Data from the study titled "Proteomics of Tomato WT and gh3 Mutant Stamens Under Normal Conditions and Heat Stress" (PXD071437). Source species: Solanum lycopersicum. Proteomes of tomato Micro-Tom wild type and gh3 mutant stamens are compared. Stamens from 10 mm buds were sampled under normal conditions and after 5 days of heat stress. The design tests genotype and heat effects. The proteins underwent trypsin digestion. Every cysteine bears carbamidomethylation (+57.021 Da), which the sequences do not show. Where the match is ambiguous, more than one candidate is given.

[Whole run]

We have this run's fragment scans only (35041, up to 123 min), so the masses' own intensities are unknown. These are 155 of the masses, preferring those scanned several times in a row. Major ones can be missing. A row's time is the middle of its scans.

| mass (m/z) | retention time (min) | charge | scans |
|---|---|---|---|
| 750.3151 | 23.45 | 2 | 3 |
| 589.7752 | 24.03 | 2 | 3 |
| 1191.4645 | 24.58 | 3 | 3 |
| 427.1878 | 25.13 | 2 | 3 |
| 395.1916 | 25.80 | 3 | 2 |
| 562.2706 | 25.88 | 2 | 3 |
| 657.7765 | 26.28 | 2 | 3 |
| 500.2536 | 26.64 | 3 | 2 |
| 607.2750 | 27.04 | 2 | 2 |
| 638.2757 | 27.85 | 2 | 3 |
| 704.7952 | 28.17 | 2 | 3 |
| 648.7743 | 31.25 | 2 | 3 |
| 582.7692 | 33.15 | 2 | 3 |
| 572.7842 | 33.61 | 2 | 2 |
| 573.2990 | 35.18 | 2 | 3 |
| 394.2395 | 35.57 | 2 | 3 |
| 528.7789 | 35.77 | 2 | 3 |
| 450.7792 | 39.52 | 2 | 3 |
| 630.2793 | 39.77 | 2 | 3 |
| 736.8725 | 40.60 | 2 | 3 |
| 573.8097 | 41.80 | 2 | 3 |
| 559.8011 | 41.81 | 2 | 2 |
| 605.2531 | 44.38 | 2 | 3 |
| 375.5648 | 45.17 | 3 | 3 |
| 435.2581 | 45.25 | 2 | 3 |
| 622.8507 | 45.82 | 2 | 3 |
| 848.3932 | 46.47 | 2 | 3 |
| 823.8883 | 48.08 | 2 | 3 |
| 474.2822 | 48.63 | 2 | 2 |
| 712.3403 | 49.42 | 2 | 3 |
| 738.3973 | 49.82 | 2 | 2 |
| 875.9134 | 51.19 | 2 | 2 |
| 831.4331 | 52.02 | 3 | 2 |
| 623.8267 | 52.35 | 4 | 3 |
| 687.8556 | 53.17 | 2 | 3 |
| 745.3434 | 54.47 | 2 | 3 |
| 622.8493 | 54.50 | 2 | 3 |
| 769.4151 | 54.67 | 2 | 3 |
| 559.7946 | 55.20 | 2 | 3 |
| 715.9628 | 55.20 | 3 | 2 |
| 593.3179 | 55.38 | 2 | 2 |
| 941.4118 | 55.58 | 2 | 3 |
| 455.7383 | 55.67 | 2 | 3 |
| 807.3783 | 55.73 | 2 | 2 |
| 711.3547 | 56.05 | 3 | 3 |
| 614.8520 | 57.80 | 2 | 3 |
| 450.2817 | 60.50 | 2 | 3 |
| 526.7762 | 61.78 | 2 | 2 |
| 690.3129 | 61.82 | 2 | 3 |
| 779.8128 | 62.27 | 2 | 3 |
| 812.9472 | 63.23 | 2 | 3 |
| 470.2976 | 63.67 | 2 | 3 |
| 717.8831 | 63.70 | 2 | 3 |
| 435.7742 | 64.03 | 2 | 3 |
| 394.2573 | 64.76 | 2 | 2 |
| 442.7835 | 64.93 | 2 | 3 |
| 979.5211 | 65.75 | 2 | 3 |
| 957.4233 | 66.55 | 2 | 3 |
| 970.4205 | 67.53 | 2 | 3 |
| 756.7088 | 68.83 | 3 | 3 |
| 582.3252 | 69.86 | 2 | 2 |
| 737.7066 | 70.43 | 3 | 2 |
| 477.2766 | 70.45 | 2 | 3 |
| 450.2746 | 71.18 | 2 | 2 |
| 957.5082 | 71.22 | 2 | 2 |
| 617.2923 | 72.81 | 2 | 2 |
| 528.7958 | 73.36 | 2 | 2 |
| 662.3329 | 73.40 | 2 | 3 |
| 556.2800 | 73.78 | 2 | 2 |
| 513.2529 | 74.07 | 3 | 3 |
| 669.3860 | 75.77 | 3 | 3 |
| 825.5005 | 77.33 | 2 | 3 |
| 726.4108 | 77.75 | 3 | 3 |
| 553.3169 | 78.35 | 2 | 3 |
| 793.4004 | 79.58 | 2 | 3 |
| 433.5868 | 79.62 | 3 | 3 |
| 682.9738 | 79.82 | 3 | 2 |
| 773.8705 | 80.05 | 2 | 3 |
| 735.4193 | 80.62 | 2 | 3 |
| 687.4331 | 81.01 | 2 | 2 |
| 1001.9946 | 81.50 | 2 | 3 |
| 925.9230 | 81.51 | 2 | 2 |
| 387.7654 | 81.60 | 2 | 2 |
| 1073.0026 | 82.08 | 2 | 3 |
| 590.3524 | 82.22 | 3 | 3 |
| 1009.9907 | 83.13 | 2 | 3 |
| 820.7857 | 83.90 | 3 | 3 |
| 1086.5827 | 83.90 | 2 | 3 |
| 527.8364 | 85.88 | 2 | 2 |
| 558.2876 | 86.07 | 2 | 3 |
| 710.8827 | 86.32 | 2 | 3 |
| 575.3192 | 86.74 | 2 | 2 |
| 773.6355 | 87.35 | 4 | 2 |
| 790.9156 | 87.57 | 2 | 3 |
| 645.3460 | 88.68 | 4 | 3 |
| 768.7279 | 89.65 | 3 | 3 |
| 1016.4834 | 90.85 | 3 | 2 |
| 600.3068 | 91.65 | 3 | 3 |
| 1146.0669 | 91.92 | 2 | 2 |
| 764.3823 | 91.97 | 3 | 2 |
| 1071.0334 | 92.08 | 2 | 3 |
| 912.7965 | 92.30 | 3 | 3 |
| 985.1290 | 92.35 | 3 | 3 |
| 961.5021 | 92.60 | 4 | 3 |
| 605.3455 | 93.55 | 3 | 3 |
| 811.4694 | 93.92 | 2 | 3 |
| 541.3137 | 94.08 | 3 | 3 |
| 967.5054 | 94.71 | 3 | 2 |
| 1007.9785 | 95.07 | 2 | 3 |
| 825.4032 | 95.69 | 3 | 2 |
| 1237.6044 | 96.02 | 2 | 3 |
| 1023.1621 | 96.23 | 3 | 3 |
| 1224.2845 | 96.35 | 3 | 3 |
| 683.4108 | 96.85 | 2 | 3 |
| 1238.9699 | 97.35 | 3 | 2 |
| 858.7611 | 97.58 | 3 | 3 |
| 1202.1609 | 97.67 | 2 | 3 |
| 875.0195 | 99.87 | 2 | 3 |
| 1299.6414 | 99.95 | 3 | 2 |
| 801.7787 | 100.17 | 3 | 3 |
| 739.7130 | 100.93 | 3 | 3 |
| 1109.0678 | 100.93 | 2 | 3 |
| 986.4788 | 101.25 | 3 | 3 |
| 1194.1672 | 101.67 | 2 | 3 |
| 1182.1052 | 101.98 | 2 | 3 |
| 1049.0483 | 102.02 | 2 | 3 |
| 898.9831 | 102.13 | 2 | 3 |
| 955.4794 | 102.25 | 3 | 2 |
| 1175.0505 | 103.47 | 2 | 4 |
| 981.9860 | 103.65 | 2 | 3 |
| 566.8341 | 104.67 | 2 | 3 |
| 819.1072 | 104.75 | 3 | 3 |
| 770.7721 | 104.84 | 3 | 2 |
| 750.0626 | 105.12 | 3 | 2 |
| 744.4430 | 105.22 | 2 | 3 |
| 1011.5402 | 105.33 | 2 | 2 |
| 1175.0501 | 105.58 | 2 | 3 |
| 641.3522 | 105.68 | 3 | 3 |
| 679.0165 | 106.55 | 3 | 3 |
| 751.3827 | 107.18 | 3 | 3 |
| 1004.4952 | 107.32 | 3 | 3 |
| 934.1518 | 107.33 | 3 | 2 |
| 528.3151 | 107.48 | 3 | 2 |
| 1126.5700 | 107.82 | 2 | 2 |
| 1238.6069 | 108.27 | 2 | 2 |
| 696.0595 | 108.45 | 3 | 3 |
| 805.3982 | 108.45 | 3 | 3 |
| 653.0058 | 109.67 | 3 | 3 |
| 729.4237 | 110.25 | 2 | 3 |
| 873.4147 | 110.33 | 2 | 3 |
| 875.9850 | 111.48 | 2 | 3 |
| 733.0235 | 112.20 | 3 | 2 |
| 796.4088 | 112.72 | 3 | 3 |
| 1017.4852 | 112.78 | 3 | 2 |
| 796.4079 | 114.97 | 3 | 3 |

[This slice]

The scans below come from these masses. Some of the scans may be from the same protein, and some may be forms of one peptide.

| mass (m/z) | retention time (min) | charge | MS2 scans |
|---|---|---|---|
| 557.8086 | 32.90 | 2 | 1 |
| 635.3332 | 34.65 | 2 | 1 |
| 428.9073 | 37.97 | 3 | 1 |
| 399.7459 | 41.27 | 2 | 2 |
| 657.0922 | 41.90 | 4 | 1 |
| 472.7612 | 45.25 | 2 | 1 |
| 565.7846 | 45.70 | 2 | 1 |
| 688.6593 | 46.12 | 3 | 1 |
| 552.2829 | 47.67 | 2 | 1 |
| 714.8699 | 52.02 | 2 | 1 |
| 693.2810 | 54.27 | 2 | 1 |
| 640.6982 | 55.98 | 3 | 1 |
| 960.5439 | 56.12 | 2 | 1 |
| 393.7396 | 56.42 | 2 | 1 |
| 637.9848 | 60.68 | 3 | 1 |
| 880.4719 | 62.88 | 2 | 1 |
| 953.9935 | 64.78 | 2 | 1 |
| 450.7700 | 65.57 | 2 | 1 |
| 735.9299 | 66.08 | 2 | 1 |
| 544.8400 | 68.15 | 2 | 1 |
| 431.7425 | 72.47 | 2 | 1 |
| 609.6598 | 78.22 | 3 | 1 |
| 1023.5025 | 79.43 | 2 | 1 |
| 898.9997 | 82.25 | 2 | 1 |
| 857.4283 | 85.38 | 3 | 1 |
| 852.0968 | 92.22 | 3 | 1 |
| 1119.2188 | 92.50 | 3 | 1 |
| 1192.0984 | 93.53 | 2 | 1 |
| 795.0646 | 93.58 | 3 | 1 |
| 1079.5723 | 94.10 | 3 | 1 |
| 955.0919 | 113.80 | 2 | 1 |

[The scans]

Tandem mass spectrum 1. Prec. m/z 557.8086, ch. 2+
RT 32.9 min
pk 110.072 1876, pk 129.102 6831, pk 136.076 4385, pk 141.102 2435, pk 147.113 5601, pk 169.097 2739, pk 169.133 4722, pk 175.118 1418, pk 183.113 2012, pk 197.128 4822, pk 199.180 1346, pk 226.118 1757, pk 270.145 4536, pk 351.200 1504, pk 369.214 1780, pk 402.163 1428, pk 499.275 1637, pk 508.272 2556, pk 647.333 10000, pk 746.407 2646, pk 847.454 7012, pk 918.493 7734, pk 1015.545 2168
Hits:
1) VPATVGGASEVK (0.99)
Protein: Dihydrolipoamide acetyltransferase component of pyruvate dehydrogenase complex (LOC101257033, A0A3Q7IPV0)
Fragment annotation:
ion	m/z
y(1)-H2O	129.10
internal-PA-CO	141.10
y(1)	147.11
internal-PA	169.10
a(2)	169.13
b(2)	197.13
internal-PAT	270.15
b(4)-H2O	351.20
b(4)	369.21
y(11)-H2O++	499.28
y(11)++	508.27
y(7)	647.33
y(8)	746.41
y(9)	847.45
y(10)	918.49
y(11)	1015.55

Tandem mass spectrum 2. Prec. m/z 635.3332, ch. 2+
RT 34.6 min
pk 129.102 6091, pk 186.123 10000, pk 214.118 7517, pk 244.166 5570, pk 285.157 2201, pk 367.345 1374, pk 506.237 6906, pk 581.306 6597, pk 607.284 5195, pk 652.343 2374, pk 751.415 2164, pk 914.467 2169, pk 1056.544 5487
Hits:
1) NVAAYVAPAHEK (0.99)
Protein: Uncharacterized protein (LOC101258357, A0A3Q7G0Q3)
Fragment annotation:
ion	m/z
y(1)-H2O	129.10
a(2)	186.12
b(2)	214.12
b(3)	285.16
y(5)	581.31
y(6)	652.34
y(7)	751.42
y(8)	914.47
y(10)	1056.54

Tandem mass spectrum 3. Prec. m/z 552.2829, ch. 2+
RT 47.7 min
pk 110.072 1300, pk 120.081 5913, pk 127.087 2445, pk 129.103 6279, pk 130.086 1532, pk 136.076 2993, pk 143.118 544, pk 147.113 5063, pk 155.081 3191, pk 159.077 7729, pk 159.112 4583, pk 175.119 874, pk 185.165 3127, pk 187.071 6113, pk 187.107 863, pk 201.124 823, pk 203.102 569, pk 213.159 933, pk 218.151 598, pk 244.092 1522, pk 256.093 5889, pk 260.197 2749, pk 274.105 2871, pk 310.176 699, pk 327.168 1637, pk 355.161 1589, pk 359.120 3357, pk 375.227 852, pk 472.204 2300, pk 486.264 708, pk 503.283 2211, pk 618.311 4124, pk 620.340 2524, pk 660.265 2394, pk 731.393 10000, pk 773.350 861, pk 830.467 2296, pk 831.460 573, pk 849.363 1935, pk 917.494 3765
Hits:
1) DASVIDQDLK (0.99)
Protein: Dolichyl-diphosphooligosaccharide--protein glycosyltransferase subunit 2 (LOC101265028, A0A3Q7GHL8)
Fragment annotation:
ion	m/z
y(1)-H2O	129.10
y(1)-NH3	130.09
y(1)	147.11
a(2)	159.08
internal-SV-CO	159.11
internal-VI-CO	185.17
b(2)	187.07
internal-SV	187.11
internal-VI	213.16
internal-DQ	244.09
b(3)-H2O	256.09
y(2)	260.20
b(3)	274.11
b(4)-H2O	355.16
internal-DQD	359.12
y(3)	375.23
internal-IDQD	472.20
y(4)	503.28
y(5)	618.31
y(6)	731.39
y(7)	830.47
y(8)	917.49

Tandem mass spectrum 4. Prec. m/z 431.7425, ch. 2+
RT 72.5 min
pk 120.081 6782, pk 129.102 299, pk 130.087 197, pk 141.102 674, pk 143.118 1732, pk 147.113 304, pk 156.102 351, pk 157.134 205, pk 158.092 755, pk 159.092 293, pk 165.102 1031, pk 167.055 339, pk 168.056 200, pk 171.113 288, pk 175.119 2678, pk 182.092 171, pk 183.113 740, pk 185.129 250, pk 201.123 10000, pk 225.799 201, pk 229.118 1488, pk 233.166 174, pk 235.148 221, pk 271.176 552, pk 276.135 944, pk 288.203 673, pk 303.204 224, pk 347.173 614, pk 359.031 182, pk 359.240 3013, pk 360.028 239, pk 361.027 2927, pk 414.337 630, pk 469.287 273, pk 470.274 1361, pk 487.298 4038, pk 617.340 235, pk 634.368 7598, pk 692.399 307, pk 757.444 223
Hits:
1) DLFQALR (0.99)
Protein: Dolichyl-diphosphooligosaccharide--protein glycosyltransferase subunit 2 (LOC101265028, A0A3Q7GHL8)
Fragment annotation:
ion	m/z
F immonium	120.08
internal-AL-CO	157.13
y(1)-NH3	158.09
y(1)	175.12
internal-AL	185.13
a(2)	201.12
b(2)	229.12
y(2)-NH3	271.18
internal-FQ	276.14
y(2)	288.20
internal-FQA	347.17
y(3)	359.24
y(4)-H2O	469.29
y(4)-NH3	470.27
y(4)	487.30
y(5)-NH3	617.34
y(5)	634.37

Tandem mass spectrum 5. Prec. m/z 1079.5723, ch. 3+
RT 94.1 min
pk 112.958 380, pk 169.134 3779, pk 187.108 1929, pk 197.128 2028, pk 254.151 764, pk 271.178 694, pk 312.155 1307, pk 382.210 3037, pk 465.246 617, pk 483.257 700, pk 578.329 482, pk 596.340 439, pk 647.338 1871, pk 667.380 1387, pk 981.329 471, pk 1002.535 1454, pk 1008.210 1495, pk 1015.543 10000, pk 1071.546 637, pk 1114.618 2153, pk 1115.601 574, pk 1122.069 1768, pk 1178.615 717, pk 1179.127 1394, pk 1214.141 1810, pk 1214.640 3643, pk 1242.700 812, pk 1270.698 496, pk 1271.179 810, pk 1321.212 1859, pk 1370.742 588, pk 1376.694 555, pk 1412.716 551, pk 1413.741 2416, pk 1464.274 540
Hits:
1) DVPVGQTIAITVEEADDIQKVPATVGGASEVK (0.90)
Protein: Dihydrolipoamide acetyltransferase component of pyruvate dehydrogenase complex (LOC101257033, A0A3Q7IPV0)
Fragment annotation:
ion	m/z
internal-VP-CO	169.13
a(2)	187.11
internal-VP	197.13
internal-PVG	254.15
b(3)	312.16
internal-PVGQ	382.21
internal-PVGQT	483.26
internal-PVGQTI	596.34
y(7)	647.34
y(30)+++	1008.21
y(11)	1015.54
y(21)++	1071.55
y(12)	1114.62
y(22)++	1122.07
y(23)++	1178.62
y(23)++ M+1	1179.13
y(24)++	1214.14
y(24)++ M+1	1214.64
y(13)	1242.70
y(25)++	1270.70
y(26)++	1321.21
y(14)	1370.74
y(27)-NH3++	1376.69
y(28)++	1413.74

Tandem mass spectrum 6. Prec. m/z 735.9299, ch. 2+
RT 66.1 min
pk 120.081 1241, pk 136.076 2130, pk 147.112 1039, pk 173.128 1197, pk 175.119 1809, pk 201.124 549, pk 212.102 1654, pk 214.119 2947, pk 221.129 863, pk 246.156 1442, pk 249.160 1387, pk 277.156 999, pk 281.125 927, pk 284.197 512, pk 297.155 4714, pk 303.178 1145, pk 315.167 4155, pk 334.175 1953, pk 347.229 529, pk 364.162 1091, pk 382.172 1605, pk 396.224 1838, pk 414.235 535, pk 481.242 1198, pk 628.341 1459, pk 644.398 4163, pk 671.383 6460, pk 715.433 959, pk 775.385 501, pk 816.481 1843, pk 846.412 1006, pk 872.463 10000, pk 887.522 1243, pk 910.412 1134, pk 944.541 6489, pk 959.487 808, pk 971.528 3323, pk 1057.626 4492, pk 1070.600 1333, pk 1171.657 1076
Hits:
1) VNTVLGATAPSLTVK (0.99)
Protein: Dolichyl-diphosphooligosaccharide--protein glycosyltransferase subunit 2 (LOC101265028, A0A3Q7GHL8)
Fragment annotation:
ion	m/z
y(1)	147.11
internal-TV-CO	173.13
internal-TV	201.12
b(2)	214.12
b(3)-H2O	297.16
b(3)	315.17
y(3)	347.23
b(4)-H2O	396.22
b(4)	414.24
y(6)	644.40
y(7)	715.43
y(8)	816.48
y(9)	887.52
y(10)	944.54
y(11)	1057.63

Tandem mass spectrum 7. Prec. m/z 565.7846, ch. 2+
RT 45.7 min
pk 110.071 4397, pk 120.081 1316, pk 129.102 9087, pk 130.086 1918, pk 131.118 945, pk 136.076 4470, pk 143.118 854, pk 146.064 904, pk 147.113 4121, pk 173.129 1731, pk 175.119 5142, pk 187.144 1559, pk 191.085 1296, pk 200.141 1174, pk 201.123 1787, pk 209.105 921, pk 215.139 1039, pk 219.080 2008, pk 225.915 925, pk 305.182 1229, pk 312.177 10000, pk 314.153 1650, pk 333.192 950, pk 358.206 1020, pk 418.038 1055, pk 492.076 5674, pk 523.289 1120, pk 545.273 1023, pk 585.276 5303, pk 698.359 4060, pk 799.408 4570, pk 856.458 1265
Hits:
1) MSLTLSADHR (0.99)
Protein: Dihydrolipoamide acetyltransferase component of pyruvate dehydrogenase complex (LOC101257033, A0A3Q7IPV0)
Fragment annotation:
ion	m/z
H immonium	110.07
internal-SL-CO	173.13
y(1)	175.12
internal-LT-CO	187.14
a(2)	191.09
internal-SL	201.12
internal-LT	215.14
b(2)	219.08
y(2)	312.18
b(3)-H2O	314.15
y(5)	585.28
y(6)	698.36
y(7)	799.41

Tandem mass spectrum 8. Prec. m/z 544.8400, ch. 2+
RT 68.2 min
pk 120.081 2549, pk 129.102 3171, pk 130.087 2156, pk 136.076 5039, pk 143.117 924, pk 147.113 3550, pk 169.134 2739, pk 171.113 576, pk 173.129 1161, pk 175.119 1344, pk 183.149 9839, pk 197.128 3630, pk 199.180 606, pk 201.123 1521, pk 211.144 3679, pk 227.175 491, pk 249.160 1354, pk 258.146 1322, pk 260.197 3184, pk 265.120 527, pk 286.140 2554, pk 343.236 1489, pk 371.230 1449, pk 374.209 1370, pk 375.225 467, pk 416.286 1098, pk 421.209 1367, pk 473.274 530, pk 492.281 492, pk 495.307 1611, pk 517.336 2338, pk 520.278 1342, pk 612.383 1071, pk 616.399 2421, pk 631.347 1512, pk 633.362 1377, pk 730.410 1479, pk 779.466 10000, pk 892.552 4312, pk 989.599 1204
Hits:
1) VPIYVTGVIK (0.99)
Protein: Dolichyl-diphosphooligosaccharide--protein glycosyltransferase subunit 2 (LOC101265028, A0A3Q7GHL8)
Fragment annotation:
ion	m/z
y(1)-H2O	129.10
y(1)-NH3	130.09
Y immonium	136.08
y(1)	147.11
a(2)	169.13
internal-VT-CO	173.13
internal-PI-CO	183.15
b(2)	197.13
internal-VT	201.12
internal-PI	211.14
internal-VTG	258.15
y(2)	260.20
internal-TGVI	371.23
internal-PIY	374.21
y(4)	416.29
internal-YVTG	421.21
b(4)	473.27
y(9)++	495.31
y(5)	517.34
y(6)	616.40
internal-PIYVTG	631.35
b(7)	730.41
y(7)	779.47
y(8)	892.55
y(9)	989.60

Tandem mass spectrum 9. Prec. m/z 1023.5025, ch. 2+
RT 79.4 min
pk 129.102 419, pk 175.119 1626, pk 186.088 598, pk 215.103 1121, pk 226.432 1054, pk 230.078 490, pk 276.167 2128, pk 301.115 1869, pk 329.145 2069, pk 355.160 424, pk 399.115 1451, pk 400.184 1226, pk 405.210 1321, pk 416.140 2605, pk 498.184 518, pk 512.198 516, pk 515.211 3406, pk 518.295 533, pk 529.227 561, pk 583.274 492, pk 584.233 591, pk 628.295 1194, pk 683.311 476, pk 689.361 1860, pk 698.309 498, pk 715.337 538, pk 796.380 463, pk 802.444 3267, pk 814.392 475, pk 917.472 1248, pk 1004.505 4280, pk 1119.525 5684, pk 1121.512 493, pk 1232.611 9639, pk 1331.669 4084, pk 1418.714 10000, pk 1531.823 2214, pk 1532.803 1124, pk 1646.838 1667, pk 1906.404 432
Hits:
1) VDNADISVLDSDLGNIETR (0.99)
Protein: Dolichyl-diphosphooligosaccharide--protein glycosyltransferase subunit 2 (LOC101265028, A0A3Q7GHL8)
Fragment annotation:
ion	m/z
y(1)	175.12
internal-NA	186.09
b(2)	215.10
internal-DN	230.08
y(2)	276.17
internal-DNA	301.12
b(3)	329.15
b(4)	400.18
y(3)	405.21
internal-DNAD	416.14
b(5)-NH3	498.18
b(5)	515.21
y(4)	518.30
b(6)	628.30
y(6)	689.36
b(7)-NH3	698.31
b(8)-H2O	796.38
y(7)	802.44
b(8)	814.39
y(8)	917.47
y(9)	1004.51
y(10)	1119.53
y(11)	1232.61
y(12)	1331.67
y(13)	1418.71
y(15)	1646.84

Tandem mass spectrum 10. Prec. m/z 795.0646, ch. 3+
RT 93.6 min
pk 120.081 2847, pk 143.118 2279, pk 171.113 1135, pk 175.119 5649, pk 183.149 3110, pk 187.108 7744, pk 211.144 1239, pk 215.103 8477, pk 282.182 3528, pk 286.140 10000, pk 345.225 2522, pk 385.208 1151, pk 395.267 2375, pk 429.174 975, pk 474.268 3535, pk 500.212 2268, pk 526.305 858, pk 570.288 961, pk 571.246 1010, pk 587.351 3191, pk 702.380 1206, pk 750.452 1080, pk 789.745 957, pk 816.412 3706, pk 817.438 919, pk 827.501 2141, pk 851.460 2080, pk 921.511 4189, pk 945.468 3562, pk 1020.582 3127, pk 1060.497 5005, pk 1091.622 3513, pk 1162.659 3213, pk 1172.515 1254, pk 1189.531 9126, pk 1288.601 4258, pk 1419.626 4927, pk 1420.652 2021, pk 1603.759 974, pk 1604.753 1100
Hits:
1) DVAVGQPIAIMVEDENDIEAVR (0.99)
Protein: Dihydrolipoamide acetyltransferase component of pyruvate dehydrogenase complex (LOC101257033, A0A3Q7IPV0)
Fragment annotation:
ion	m/z
internal-VA-CO	143.12
internal-VA	171.11
y(1)	175.12
internal-PI-CO	183.15
a(2)	187.11
internal-PI	211.14
b(2)	215.10
internal-PIA	282.18
b(3)	286.14
y(3)	345.23
b(4)	385.21
internal-PIAI	395.27
y(4)	474.27
internal-PIAIM	526.31
b(6)	570.29
y(5)	587.35
y(6)	702.38
y(7)	816.41
b(9)	851.46
y(8)	945.47
y(9)	1060.50
y(10)-NH3	1172.52
y(10)	1189.53
y(11)	1288.60
y(12)	1419.63
y(14)	1603.76
y(14) M+1	1604.75

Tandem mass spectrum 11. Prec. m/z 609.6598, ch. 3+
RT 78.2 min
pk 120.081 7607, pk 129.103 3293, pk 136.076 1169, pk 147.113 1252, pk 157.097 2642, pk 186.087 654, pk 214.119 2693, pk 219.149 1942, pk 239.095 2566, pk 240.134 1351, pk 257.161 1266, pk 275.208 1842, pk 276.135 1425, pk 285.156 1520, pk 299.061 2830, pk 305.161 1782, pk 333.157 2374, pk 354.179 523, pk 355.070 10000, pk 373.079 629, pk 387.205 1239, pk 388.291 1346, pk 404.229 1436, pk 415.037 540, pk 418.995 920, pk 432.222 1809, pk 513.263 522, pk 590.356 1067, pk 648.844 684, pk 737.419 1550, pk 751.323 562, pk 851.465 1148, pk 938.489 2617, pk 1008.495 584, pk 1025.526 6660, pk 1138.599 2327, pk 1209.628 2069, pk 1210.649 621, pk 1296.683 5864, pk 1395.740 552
Hits:
1) VGGAFVSALSSNFSDIKK (0.99)
Protein: Dihydrolipoamide acetyltransferase component of pyruvate dehydrogenase complex (LOC101257033, A0A3Q7IPV0)
Fragment annotation:
ion	m/z
F immonium	120.08
a(2)	129.10
y(1)	147.11
b(2)	157.10
internal-GGA	186.09
b(3)	214.12
a(4)	257.16
y(2)	275.21
internal-GAF	276.14
b(4)	285.16
internal-GGAF	333.16
y(3)	388.29
a(5)	404.23
b(5)	432.22
y(9)++	513.26
y(5)	590.36
y(12)++	648.84
y(6)	737.42
y(7)	851.47
y(8)	938.49
y(9)-NH3	1008.50
y(9)	1025.53
y(10)	1138.60
y(11)	1209.63
y(12)	1296.68
y(13)	1395.74

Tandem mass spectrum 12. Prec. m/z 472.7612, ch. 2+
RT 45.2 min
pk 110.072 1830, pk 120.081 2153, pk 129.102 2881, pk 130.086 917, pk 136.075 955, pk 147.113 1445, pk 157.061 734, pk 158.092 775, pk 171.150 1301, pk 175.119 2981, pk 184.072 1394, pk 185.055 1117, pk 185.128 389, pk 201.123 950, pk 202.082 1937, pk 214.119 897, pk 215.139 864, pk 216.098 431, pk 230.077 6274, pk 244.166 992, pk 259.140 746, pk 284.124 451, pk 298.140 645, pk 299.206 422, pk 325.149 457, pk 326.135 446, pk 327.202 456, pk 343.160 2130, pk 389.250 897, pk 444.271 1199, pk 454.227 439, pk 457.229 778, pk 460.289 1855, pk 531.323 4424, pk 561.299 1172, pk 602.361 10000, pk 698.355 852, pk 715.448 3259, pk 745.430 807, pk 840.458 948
Hits:
1) NDIAAAITR (0.99)
Protein: CONSTANS interacting protein 2a (CIP2a, Q2VY18)
Fragment annotation:
ion	m/z
y(1)-NH3	158.09
y(1)	175.12
internal-IA	185.13
a(2)	202.08
internal-AAA	214.12
internal-IT	215.14
b(2)	230.08
y(2)-NH3	259.14
b(3)-H2O	325.15
b(3)-NH3	326.14
internal-IAAA	327.20
b(3)	343.16
y(3)	389.25
y(4)	460.29
y(5)	531.32
y(6)	602.36
y(7)	715.45

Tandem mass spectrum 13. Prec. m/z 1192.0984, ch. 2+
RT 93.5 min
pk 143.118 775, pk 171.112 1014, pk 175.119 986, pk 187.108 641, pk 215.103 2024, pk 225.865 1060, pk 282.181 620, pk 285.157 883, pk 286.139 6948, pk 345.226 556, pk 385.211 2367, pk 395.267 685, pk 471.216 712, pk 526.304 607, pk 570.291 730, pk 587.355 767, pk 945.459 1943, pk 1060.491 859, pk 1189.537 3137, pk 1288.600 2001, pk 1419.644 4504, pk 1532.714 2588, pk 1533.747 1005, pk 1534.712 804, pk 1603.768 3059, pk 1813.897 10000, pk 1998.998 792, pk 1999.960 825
The same neutral mass as scan 10, in a different charge state and at about the same time. The peaks in common include that scan's y(3), y(5), y(8), y(9), y(10), y(11), y(12) and y(14).
Hits:
1) DVAVGQPIAIMVEDENDIEAVR (0.99)
Protein: Dihydrolipoamide acetyltransferase component of pyruvate dehydrogenase complex (LOC101257033, A0A3Q7IPV0)
Fragment annotation:
ion	m/z
internal-VA-CO	143.12
internal-VA	171.11
y(1)	175.12
a(2)	187.11
b(2)	215.10
internal-PIA	282.18
internal-VGQ	285.16
b(3)	286.14
y(3)	345.23
b(4)	385.21
internal-PIAI	395.27
internal-PIAIM	526.30
b(6)	570.29
y(5)	587.36
y(8)	945.46
y(9)	1060.49
y(10)	1189.54
y(11)	1288.60
y(12)	1419.64
y(13)	1532.71
y(14)	1603.77
y(16)	1813.90
y(18)	1999.00

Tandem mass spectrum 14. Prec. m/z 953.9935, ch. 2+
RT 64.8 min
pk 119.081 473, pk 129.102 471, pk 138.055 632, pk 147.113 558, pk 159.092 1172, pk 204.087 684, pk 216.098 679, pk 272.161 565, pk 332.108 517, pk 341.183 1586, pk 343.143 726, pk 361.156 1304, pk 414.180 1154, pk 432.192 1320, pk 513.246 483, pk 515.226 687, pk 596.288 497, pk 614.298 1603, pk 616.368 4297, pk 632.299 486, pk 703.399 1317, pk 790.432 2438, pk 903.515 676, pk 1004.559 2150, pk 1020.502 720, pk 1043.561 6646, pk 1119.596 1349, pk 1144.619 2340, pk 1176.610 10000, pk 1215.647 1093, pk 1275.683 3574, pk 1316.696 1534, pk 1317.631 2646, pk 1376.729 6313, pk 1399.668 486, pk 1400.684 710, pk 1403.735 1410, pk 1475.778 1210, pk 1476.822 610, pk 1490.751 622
Hits:
1) VATCVTVGDTLSSPTSALK (0.99)
Protein: Dolichyl-diphosphooligosaccharide--protein glycosyltransferase subunit 2 (LOC101265028, A0A3Q7GHL8)
Fragment annotation:
ion	m/z
y(1)-H2O	129.10
y(1)	147.11
b(3)	272.16
internal-TCV-H2O	343.14
internal-TCV	361.16
b(4)-H2O	414.18
b(4)	432.19
b(5)-H2O	513.25
b(6)-H2O	614.30
y(6)	616.37
y(7)	703.40
y(8)	790.43
y(9)	903.52
y(10)	1004.56
y(11)	1119.60
y(12)	1176.61
y(13)	1275.68
y(14)	1376.73
Looks chimeric with: SQTTSSTATPSANPFAAIR (2+, m/z 954.48): b(2) 216.10, y(10) 1043.56, y(11) 1144.62, y(12) 1215.65, y(13) 1316.70, y(14) 1403.74

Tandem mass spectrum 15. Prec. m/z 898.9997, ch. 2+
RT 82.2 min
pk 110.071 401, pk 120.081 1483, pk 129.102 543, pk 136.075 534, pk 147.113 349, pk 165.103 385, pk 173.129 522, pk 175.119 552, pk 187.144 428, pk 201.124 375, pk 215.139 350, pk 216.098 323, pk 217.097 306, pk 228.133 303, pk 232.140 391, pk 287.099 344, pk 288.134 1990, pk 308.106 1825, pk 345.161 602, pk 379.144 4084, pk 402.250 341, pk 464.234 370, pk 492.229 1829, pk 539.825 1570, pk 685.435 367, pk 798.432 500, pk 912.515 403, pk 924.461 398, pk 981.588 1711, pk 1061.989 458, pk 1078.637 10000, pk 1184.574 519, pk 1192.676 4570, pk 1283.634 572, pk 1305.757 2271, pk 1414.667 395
Hits:
1) FCAIINPPQAGIIAVGR (0.99)
Protein: Dihydrolipoamide acetyltransferase component of pyruvate dehydrogenase complex (LOC101257033, A0A3Q7IPV0)
Fragment annotation:
ion	m/z
F immonium	120.08
y(1)	175.12
internal-IN	228.13
y(2)	232.14
b(2)	308.11
internal-CAI	345.16
b(3)	379.14
y(4)	402.25
a(4)	464.23
b(4)	492.23
y(11)++	539.83
y(7)	685.44
y(10)	981.59
y(11)	1078.64
y(12)	1192.68
y(13)	1305.76

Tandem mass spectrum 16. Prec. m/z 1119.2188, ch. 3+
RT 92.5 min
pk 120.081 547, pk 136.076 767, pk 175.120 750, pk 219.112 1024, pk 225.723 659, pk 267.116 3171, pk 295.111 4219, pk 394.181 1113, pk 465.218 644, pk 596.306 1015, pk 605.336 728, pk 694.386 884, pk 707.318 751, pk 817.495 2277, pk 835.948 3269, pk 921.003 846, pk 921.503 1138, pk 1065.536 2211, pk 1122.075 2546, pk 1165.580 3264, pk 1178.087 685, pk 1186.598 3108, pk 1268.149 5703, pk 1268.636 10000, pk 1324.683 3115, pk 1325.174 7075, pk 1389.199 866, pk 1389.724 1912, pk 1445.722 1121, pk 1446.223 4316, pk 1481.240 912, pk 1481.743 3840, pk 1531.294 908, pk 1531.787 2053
Hits: not identified

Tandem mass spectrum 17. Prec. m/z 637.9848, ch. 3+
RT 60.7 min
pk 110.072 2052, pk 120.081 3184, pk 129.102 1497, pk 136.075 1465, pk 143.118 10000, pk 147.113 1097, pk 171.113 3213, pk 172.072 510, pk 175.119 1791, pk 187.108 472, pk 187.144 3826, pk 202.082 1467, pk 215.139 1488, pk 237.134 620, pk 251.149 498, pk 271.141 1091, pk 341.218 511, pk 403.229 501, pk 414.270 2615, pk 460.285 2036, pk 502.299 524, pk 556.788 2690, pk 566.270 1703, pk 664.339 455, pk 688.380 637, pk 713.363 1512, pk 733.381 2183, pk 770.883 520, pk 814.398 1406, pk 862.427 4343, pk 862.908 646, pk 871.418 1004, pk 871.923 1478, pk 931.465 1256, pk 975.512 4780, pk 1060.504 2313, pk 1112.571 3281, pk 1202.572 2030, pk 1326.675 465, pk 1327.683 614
Hits:
1) GLNSDVDVHLESADSVVR (0.99)
Protein: Dolichyl-diphosphooligosaccharide--protein glycosyltransferase subunit 2 (LOC101265028, A0A3Q7GHL8)
Fragment annotation:
ion	m/z
H immonium	110.07
a(2)	143.12
b(2)	171.11
y(1)	175.12
internal-SV	187.11
internal-NS	202.08
internal-VH	237.13
internal-HL	251.15
y(4)	460.29
y(10)++	556.79
y(13)++	713.36
y(7)	733.38
y(14)++	770.88
y(15)++	814.40
y(8)	862.43
y(16)-NH3++	862.91
y(16)++	871.42
y(16)++ M+1	871.92
y(9)	975.51
y(10)	1112.57
y(12)	1326.68
y(12) M+1	1327.68

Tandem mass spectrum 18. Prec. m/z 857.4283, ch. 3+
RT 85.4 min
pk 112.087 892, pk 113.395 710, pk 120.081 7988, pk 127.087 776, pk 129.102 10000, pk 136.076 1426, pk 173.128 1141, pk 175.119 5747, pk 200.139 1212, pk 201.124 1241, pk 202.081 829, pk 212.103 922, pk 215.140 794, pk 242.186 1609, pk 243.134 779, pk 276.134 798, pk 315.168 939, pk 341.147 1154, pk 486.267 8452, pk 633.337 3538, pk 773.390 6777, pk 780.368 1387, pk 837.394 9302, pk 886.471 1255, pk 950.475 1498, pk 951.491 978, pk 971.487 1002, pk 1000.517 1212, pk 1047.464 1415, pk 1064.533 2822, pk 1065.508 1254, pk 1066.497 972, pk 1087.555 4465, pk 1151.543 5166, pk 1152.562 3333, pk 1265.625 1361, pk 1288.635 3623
Hits:
1) LKPNEFQGGTFSISNLGM[Oxidation]FPVDR (0.90)
Protein: Dihydrolipoamide acetyltransferase component of pyruvate dehydrogenase complex (LOC101257033, A0A3Q7IPV0)
Fragment annotation:
ion	m/z
R-NH3 immonium	112.09
F immonium	120.08
internal-SI-CO	173.13
y(1)	175.12
internal-SI	201.12
internal-SN	202.08
internal-PN	212.10
b(2)	242.19
internal-FQ	276.13
internal-ISN	315.17
internal-PNE	341.15
y(4)	486.27
y(5)	633.34
y(7)-CH4SO	773.39
y(6)	780.37
y(7)	837.39
y(8)-CH4SO	886.47
y(8)	950.48
b(9)	971.49
y(9)-CH4SO	1000.52
y(9)	1064.53
y(10)-CH4SO	1087.56
y(10)	1151.54
b(12)-H2O	1288.64

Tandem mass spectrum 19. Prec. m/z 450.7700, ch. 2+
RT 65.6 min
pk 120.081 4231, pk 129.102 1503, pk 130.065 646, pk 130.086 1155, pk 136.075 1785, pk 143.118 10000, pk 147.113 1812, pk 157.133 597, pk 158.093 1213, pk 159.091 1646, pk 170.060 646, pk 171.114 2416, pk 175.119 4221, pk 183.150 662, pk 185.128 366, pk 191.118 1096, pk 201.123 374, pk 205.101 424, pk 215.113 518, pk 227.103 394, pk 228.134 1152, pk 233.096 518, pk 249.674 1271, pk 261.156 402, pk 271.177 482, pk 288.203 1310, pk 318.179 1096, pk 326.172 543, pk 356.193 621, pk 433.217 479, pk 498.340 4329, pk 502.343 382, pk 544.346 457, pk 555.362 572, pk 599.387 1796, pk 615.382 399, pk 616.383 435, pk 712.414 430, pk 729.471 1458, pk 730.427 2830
Hits:
1) GLMTPIIR (0.99)
Protein: Dihydrolipoamide acetyltransferase component of pyruvate dehydrogenase complex (LOC101257033, A0A3Q7IPV0)
Fragment annotation:
ion	m/z
a(2)	143.12
y(1)-NH3	158.09
b(2)	171.11
y(1)	175.12
internal-MT-CO	205.10
internal-MT	233.10
y(4)++	249.67
y(2)-NH3	271.18
y(2)	288.20
y(4)	498.34
y(5)	599.39
y(6)-H2O	712.41
y(6)	730.43

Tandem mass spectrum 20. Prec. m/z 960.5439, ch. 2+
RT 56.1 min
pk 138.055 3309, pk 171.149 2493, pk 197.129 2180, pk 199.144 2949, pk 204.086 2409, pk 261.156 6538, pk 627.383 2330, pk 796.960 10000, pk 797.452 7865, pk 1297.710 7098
Hits:
1) VVEPVVGADGIEKPAVVNK (0.90)
Protein: Dihydrolipoamide acetyltransferase component of pyruvate dehydrogenase complex (LOC101257033, A0A3Q7IPV0)
Fragment annotation:
ion	m/z
a(2)	171.15
internal-PV	197.13
b(2)	199.14
y(2)	261.16
y(6)	627.38
y(16)++	796.96
y(13)	1297.71

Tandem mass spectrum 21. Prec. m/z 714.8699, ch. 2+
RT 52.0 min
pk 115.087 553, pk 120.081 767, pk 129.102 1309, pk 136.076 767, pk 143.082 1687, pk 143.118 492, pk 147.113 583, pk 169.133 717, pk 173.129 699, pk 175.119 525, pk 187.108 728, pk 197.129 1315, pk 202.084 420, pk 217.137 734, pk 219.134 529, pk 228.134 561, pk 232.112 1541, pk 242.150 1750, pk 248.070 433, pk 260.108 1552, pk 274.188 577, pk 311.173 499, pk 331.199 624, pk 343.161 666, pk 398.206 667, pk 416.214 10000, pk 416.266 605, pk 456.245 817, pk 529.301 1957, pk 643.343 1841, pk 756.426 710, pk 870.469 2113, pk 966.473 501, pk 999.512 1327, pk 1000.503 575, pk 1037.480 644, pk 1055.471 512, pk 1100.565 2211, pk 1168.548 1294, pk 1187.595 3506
Hits:
1) AAVSTENLNLPGDK (0.99)
Protein: Dolichyl-diphosphooligosaccharide--protein glycosyltransferase subunit 2 (LOC101265028, A0A3Q7GHL8)
Fragment annotation:
ion	m/z
a(2)	115.09
y(1)-H2O	129.10
b(2)	143.08
y(1)	147.11
internal-VS	187.11
internal-NL	228.13
b(3)	242.15
b(4)-H2O	311.17
y(4)-H2O	398.21
y(4)	416.21
y(5)	529.30
y(6)	643.34
y(7)	756.43
y(8)	870.47
y(9)	999.51
y(10)	1100.57
y(11)	1187.60

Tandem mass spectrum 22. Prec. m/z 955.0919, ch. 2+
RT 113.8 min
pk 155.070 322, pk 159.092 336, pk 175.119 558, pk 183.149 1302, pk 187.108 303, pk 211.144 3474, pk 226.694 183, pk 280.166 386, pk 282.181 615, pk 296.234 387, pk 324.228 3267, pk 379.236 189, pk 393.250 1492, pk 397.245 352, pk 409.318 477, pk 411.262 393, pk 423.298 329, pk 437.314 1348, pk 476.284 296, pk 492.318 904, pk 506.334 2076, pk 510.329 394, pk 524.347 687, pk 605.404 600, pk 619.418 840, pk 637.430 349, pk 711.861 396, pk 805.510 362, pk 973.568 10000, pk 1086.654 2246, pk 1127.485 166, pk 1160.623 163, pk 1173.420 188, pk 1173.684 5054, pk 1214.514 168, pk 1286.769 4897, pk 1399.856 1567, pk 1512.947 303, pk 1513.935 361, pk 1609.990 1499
Hits:
1) VSIPLILSLPTSVLSLTR (0.99)
Protein: Dolichyl-diphosphooligosaccharide--protein glycosyltransferase subunit 2 (LOC101265028, A0A3Q7GHL8)
Fragment annotation:
ion	m/z
y(1)	175.12
internal-IP-CO	183.15
b(2)	187.11
internal-IP	211.14
b(3)-H2O	282.18
internal-IPL	324.23
b(4)-H2O	379.24
b(4)	397.25
internal-SIPL	411.26
internal-IPLI	437.31
y(4)	476.28
b(5)-H2O	492.32
b(5)	510.33
internal-PLILS	524.35
b(6)-H2O	605.40
internal-PLILSL	637.43
y(9)	973.57
y(10)	1086.65
y(11)	1173.68
y(12)	1286.77
y(13)	1399.86
y(14)	1512.95
y(15)	1609.99

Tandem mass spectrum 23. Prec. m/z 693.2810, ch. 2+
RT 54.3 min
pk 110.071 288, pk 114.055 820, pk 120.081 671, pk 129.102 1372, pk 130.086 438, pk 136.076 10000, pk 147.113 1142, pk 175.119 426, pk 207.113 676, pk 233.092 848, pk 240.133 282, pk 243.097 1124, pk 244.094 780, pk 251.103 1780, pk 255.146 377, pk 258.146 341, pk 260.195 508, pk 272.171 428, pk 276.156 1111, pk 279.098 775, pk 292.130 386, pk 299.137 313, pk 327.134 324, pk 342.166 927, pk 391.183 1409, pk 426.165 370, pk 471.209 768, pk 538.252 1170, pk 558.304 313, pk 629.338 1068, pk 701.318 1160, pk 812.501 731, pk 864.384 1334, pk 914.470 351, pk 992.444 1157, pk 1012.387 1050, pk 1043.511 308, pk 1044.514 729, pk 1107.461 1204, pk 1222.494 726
Hits:
1) YDDGAYYFDEK (0.99)
Protein: Dolichyl-diphosphooligosaccharide--protein glycosyltransferase subunit 2 (LOC101265028, A0A3Q7GHL8)
Fragment annotation:
ion	m/z
F immonium	120.08
y(1)-H2O	129.10
y(1)-NH3	130.09
Y immonium	136.08
y(1)	147.11
internal-DGA	244.09
a(2)	251.10
y(2)-H2O	258.15
y(2)	276.16
b(2)	279.10
internal-GAY	292.13
internal-YY-CO	299.14
internal-YY	327.13
y(3)	391.18
internal-YFD	426.17
y(4)	538.25
y(5)	701.32
y(6)	864.38
y(8)	992.44
y(9)	1107.46
y(10)	1222.49

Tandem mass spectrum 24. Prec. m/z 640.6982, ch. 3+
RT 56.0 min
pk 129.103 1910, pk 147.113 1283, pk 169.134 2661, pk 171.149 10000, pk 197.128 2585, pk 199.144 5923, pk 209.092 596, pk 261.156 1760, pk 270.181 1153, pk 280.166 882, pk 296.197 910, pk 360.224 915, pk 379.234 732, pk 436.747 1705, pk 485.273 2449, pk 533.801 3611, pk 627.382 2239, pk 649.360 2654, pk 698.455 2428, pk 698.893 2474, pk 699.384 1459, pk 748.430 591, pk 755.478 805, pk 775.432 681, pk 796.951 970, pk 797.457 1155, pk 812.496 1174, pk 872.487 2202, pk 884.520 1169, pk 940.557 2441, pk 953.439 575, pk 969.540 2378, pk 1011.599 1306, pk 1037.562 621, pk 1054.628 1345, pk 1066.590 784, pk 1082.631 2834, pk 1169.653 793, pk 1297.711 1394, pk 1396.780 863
The same neutral mass as scan 20, in a different charge state and at about the same time. Shared peaks include that scan's b(2), y(2), y(6), y(13) and y(16)++.
Hits:
1) VVEPVVGADGIEKPAVVNK (0.99)
Protein: Dihydrolipoamide acetyltransferase component of pyruvate dehydrogenase complex (LOC101257033, A0A3Q7IPV0)
Fragment annotation:
ion	m/z
y(1)-H2O	129.10
y(1)	147.11
internal-PV-CO	169.13
a(2)	171.15
internal-PV	197.13
b(2)	199.14
y(2)	261.16
internal-PVV	296.20
y(3)	360.22
y(6)	627.38
y(13)++	649.36
y(14)++	698.89
y(15)++	748.43
y(7)	755.48
y(16)++	796.95
y(16)++ M+1	797.46
y(8)	884.52
y(10)	1054.63
y(11)	1169.65
y(13)	1297.71
y(14)	1396.78
Looks chimeric with: VVAAGANPVLITR (2+, m/z 640.89): b(3) 270.18, y(6) 698.46, y(7) 812.50, y(9) 940.56, y(10) 1011.60, y(11) 1082.63

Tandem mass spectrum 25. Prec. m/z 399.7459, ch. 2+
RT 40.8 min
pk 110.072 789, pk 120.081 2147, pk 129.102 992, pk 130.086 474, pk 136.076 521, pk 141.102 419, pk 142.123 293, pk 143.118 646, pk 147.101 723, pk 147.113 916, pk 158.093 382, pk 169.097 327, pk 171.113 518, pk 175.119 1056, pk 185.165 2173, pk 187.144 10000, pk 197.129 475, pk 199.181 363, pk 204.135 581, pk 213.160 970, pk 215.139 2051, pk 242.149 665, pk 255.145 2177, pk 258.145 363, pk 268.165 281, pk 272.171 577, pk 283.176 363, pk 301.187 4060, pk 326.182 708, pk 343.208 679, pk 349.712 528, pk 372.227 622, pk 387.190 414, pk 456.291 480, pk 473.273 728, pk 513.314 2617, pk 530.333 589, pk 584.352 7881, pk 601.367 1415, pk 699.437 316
Hits:
1) TLAGIAPR (0.98)
Protein: Dolichyl-diphosphooligosaccharide--protein glycosyltransferase subunit 2 (LOC101265028, A0A3Q7GHL8)
Fragment annotation:
ion	m/z
internal-AP-CO	141.10
internal-GI-CO	143.12
y(1)-NH3	158.09
internal-AP	169.10
internal-GI	171.11
y(1)	175.12
a(2)	187.14
b(2)-H2O	197.13
b(2)	215.14
internal-LAG	242.15
y(2)-NH3	255.15
b(3)-H2O	268.17
y(2)	272.17
y(3)-NH3	326.18
y(3)	343.21
y(4)	456.29
y(5)	513.31
y(6)	584.35
Looks chimeric with: VLITAPGK (2+, m/z 399.76): y(1) 147.11, y(2) 204.14, b(2) 213.16, y(3) 301.19, y(4) 372.23, y(5) 473.27, y(7) 699.44

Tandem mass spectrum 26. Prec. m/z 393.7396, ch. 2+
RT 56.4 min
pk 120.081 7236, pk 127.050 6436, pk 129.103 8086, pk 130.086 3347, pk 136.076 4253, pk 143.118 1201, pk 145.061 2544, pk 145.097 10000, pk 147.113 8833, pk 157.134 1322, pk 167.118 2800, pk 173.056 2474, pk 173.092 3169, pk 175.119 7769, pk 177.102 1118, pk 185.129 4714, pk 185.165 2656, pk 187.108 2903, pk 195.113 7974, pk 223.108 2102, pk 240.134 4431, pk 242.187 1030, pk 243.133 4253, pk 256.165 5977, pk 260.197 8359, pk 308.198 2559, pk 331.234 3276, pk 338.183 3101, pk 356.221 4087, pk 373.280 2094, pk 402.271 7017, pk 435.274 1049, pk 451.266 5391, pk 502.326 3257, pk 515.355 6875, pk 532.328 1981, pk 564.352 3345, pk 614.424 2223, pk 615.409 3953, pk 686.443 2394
Hits:
1) GDVLAALK (0.99)
Protein: Dihydrolipoamide acetyltransferase component of pyruvate dehydrogenase complex (LOC101257033, A0A3Q7IPV0)
Fragment annotation:
ion	m/z
y(1)-H2O	129.10
y(1)-NH3	130.09
a(2)	145.06
y(1)	147.11
b(2)	173.06
y(2)-H2O	242.19
internal-LAA	256.17
y(2)	260.20
y(3)	331.23
y(7)-H2O++	356.22
y(4)	402.27
y(5)	515.36
y(6)	614.42

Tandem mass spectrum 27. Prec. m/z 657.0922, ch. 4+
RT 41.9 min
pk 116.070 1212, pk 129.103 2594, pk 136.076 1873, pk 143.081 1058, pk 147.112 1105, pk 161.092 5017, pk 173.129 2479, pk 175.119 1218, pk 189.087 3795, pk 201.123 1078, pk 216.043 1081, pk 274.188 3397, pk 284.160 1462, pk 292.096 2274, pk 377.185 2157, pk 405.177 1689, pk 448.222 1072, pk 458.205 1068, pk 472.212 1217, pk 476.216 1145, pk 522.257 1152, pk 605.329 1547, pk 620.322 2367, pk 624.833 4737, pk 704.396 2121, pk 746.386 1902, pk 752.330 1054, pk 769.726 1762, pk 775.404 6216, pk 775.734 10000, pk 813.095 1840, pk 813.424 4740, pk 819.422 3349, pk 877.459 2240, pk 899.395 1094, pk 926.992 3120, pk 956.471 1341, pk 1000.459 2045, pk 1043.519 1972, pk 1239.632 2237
Hits:
1) TSISGNNVVKEEKPVSHDVTTEVR (0.99)
Protein: Dihydrolipoamide acetyltransferase component of pyruvate dehydrogenase complex (LOC101257033, A0A3Q7IPV0)
Fragment annotation:
ion	m/z
a(2)	161.09
internal-SI-CO	173.13
y(1)	175.12
b(2)	189.09
internal-SI	201.12
y(2)	274.19
b(3)-H2O	284.16
y(9)++	522.26
y(5)	605.33
y(11)++	620.32
y(6)	704.40
y(20)+++	746.39
y(21)+++	775.40
y(21)+++ M+1	775.73
y(22)+++	813.10
y(14)++	813.42
y(7)	819.42
y(15)++	877.46
y(16)++	926.99
y(8)	956.47
y(9)	1043.52
y(11)	1239.63

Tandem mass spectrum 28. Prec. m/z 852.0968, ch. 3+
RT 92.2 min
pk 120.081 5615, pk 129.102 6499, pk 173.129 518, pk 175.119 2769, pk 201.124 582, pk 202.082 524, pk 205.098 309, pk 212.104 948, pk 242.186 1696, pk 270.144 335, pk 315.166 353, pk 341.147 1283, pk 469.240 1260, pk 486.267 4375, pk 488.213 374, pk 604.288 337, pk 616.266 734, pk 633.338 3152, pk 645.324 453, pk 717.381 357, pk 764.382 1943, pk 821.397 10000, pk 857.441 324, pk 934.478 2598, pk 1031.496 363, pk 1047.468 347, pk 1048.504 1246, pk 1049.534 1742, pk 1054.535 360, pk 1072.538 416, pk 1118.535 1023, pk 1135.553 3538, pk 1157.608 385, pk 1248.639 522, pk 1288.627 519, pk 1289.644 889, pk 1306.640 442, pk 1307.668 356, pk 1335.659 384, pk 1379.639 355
Against scan 18, this peptide measures about 15.99 Da lighter. The peaks in common include scan 18's b(2), y(1), y(4) and y(5). Shifted by that mass: that scan's y(6) to 764.38, y(7) to 821.40, y(8) to 934.48, y(10) to 1135.55.
Hits:
1) LKPNEFQGGTFSISNLGMFPVDR (0.99)
Protein: Dihydrolipoamide acetyltransferase component of pyruvate dehydrogenase complex (LOC101257033, A0A3Q7IPV0)
Fragment annotation:
ion	m/z
F immonium	120.08
internal-SI-CO	173.13
y(1)	175.12
internal-SI	201.12
internal-SN	202.08
internal-PN	212.10
b(2)	242.19
internal-ISN	315.17
internal-PNE	341.15
y(4)-NH3	469.24
y(4)	486.27
internal-PNEF	488.21
y(5)	633.34
y(6)	764.38
y(7)	821.40
b(7)	857.44
y(8)	934.48
y(9)-NH3	1031.50
b(10)-H2O	1054.54
b(10)	1072.54
y(10)-NH3	1118.54
y(10)	1135.55
y(11)	1248.64
b(12)-H2O	1288.63
b(12)	1306.64
y(12)	1335.66

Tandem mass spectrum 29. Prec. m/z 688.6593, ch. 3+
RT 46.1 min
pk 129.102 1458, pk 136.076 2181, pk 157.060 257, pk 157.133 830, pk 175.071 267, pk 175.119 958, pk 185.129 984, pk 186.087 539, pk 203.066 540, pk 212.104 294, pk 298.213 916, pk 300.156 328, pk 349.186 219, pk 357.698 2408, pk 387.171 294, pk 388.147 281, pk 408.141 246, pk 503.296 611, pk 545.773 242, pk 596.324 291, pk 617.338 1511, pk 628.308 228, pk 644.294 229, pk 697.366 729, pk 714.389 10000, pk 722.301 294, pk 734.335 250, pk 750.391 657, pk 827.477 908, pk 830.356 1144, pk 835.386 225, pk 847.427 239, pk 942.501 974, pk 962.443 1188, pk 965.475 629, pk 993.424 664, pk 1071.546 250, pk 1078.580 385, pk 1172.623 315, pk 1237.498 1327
Hits:
1) SDGQQKDAYEDLPNSQIR (0.99)
Protein: Dihydrolipoamide acetyltransferase component of pyruvate dehydrogenase complex (LOC101257033, A0A3Q7IPV0)
Fragment annotation:
ion	m/z
Y immonium	136.08
a(2)	175.07
y(1)	175.12
internal-GQ	186.09
b(2)	203.07
internal-PN	212.10
y(6)-NH3++	349.19
y(6)++	357.70
b(4)	388.15
internal-YED	408.14
y(4)	503.30
y(5)	617.34
b(6)	644.29
y(6)-NH3	697.37
y(6)	714.39
y(7)	827.48
b(8)	830.36
y(8)	942.50
b(9)	993.42
y(9)	1071.55
b(11)	1237.50

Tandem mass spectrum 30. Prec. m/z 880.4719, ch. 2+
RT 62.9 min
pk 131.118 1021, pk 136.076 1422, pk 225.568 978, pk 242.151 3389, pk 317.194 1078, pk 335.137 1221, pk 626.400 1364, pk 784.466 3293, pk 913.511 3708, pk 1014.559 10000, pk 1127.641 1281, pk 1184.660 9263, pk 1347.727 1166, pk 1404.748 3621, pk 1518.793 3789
Hits:
1) IQNGYGLTESAPVIAAR (0.99)
Protein: AMP-dependent synthetase/ligase domain-containing protein (LOC101249020, A0A3Q7IA67)
Fragment annotation:
ion	m/z
Y immonium	136.08
b(2)	242.15
y(3)	317.19
internal-NGY	335.14
y(6)	626.40
y(8)	784.47
y(9)	913.51
y(10)	1014.56
y(11)	1127.64
y(12)	1184.66
y(13)	1347.73
y(14)	1404.75
y(15)	1518.79

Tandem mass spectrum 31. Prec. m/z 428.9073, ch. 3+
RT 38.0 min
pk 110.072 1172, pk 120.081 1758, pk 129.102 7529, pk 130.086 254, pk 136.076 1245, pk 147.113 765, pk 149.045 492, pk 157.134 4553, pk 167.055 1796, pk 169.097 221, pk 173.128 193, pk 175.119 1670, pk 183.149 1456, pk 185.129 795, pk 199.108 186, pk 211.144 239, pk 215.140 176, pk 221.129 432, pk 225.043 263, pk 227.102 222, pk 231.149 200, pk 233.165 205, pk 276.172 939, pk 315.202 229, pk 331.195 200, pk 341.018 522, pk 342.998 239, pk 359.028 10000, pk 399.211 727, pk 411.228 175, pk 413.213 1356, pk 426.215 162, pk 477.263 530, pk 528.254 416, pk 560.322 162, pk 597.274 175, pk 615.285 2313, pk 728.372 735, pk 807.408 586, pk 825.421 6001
Hits:
1) AIFKPISESHR (0.99)
Protein: Dolichyl-diphosphooligosaccharide--protein glycosyltransferase subunit 2 (LOC101265028, A0A3Q7GHL8)
Fragment annotation:
ion	m/z
H immonium	110.07
F immonium	120.08
a(2)	157.13
y(1)	175.12
internal-PI-CO	183.15
b(2)	185.13
internal-PI	211.14
internal-FK	276.17
y(3)	399.21
y(7)++	413.21
y(8)++	477.26
y(4)	528.25
y(5)-H2O	597.27
y(5)	615.29
y(6)	728.37
y(7)-H2O	807.41
y(7)	825.42

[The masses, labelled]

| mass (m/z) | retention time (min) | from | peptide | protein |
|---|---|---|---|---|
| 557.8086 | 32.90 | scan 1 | VPATVGGASEVK | Dihydrolipoamide acetyltransferase component of pyruvate dehydrogenase complex (A0A3Q7IPV0) |
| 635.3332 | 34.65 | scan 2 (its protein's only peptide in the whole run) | NVAAYVAPAHEK | Uncharacterized protein (A0A3Q7G0Q3) (rests on one peptide) |
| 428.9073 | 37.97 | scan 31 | AIFKPISESHR | Dolichyl-diphosphooligosaccharide--protein glycosyltransferase subunit 2 (A0A3Q7GHL8) |
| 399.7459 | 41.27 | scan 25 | TLAGIAPR | Dolichyl-diphosphooligosaccharide--protein glycosyltransferase subunit 2 (A0A3Q7GHL8) |
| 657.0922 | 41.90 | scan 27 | TSISGNNVVKEEKPVSHDVTTEVR | Dihydrolipoamide acetyltransferase component of pyruvate dehydrogenase complex (A0A3Q7IPV0) |
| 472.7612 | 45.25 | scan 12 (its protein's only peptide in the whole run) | NDIAAAITR | CIP2a (rests on one peptide) |
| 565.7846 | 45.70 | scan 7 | MSLTLSADHR | Dihydrolipoamide acetyltransferase component of pyruvate dehydrogenase complex (A0A3Q7IPV0) |
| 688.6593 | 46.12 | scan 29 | SDGQQKDAYEDLPNSQIR | Dihydrolipoamide acetyltransferase component of pyruvate dehydrogenase complex (A0A3Q7IPV0) |
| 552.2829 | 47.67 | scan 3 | DASVIDQDLK | Dolichyl-diphosphooligosaccharide--protein glycosyltransferase subunit 2 (A0A3Q7GHL8) |
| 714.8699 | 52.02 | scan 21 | AAVSTENLNLPGDK | Dolichyl-diphosphooligosaccharide--protein glycosyltransferase subunit 2 (A0A3Q7GHL8) |
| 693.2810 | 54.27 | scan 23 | YDDGAYYFDEK | Dolichyl-diphosphooligosaccharide--protein glycosyltransferase subunit 2 (A0A3Q7GHL8) |
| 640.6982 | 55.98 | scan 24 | VVEPVVGADGIEKPAVVNK | Dihydrolipoamide acetyltransferase component of pyruvate dehydrogenase complex (A0A3Q7IPV0) |
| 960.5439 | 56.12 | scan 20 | VVEPVVGADGIEKPAVVNK | Dihydrolipoamide acetyltransferase component of pyruvate dehydrogenase complex (A0A3Q7IPV0) |
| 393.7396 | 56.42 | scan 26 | GDVLAALK | Dihydrolipoamide acetyltransferase component of pyruvate dehydrogenase complex (A0A3Q7IPV0) |
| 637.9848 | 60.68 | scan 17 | GLNSDVDVHLESADSVVR | Dolichyl-diphosphooligosaccharide--protein glycosyltransferase subunit 2 (A0A3Q7GHL8) |
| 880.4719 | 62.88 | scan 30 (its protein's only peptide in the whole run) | IQNGYGLTESAPVIAAR | AMP-dependent synthetase/ligase domain-containing protein (A0A3Q7IA67) (rests on one peptide) |
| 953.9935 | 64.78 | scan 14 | VATCVTVGDTLSSPTSALK | Dolichyl-diphosphooligosaccharide--protein glycosyltransferase subunit 2 (A0A3Q7GHL8) |
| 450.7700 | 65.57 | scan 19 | GLMTPIIR | Dihydrolipoamide acetyltransferase component of pyruvate dehydrogenase complex (A0A3Q7IPV0) |
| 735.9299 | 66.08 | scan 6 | VNTVLGATAPSLTVK | Dolichyl-diphosphooligosaccharide--protein glycosyltransferase subunit 2 (A0A3Q7GHL8) |
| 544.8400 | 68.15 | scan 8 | VPIYVTGVIK | Dolichyl-diphosphooligosaccharide--protein glycosyltransferase subunit 2 (A0A3Q7GHL8) |
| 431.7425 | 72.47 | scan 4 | DLFQALR | Dolichyl-diphosphooligosaccharide--protein glycosyltransferase subunit 2 (A0A3Q7GHL8) |
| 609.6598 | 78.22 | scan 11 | VGGAFVSALSSNFSDIKK | Dihydrolipoamide acetyltransferase component of pyruvate dehydrogenase complex (A0A3Q7IPV0) |
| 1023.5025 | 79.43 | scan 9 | VDNADISVLDSDLGNIETR | Dolichyl-diphosphooligosaccharide--protein glycosyltransferase subunit 2 (A0A3Q7GHL8) |
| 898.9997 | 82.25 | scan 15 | FCAIINPPQAGIIAVGR | Dihydrolipoamide acetyltransferase component of pyruvate dehydrogenase complex (A0A3Q7IPV0) |
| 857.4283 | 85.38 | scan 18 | LKPNEFQGGTFSISNLGM[Oxidation]FPVDR | Dihydrolipoamide acetyltransferase component of pyruvate dehydrogenase complex (A0A3Q7IPV0) |
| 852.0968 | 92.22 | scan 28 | LKPNEFQGGTFSISNLGMFPVDR | Dihydrolipoamide acetyltransferase component of pyruvate dehydrogenase complex (A0A3Q7IPV0) |
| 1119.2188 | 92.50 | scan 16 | not assigned | - |
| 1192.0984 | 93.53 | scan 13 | DVAVGQPIAIMVEDENDIEAVR | Dihydrolipoamide acetyltransferase component of pyruvate dehydrogenase complex (A0A3Q7IPV0) |
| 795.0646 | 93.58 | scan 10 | DVAVGQPIAIMVEDENDIEAVR | Dihydrolipoamide acetyltransferase component of pyruvate dehydrogenase complex (A0A3Q7IPV0) |
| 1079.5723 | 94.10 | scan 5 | DVPVGQTIAITVEEADDIQKVPATVGGASEVK | Dihydrolipoamide acetyltransferase component of pyruvate dehydrogenase complex (A0A3Q7IPV0) |
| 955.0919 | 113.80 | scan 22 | VSIPLILSLPTSVLSLTR | Dolichyl-diphosphooligosaccharide--protein glycosyltransferase subunit 2 (A0A3Q7GHL8) |

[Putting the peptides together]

- Scans 1, 5, 7, 10, 11, 13, 15, 18, 19, 20, 24, 26, 27, 28 and 29: 12 peptides of Dihydrolipoamide acetyltransferase component of pyruvate dehydrogenase complex (LOC101257033, A0A3Q7IPV0). These scans cover residues 153-184, 280-325, 364-371, 406-423, 514-521, 547-586, 590-618 and 624-641 of its 644 residues.
- Scans 3, 4, 6, 8, 9, 14, 17, 21, 22, 23, 25 and 31: 12 peptides of Dolichyl-diphosphooligosaccharide--protein glycosyltransferase subunit 2 (LOC101265028, A0A3Q7GHL8). These scans cover residues 20-30, 70-95, 108-115, 141-158, 224-234, 259-272, 307-324, 332-346, 357-366 and 413-441 of its 689 residues.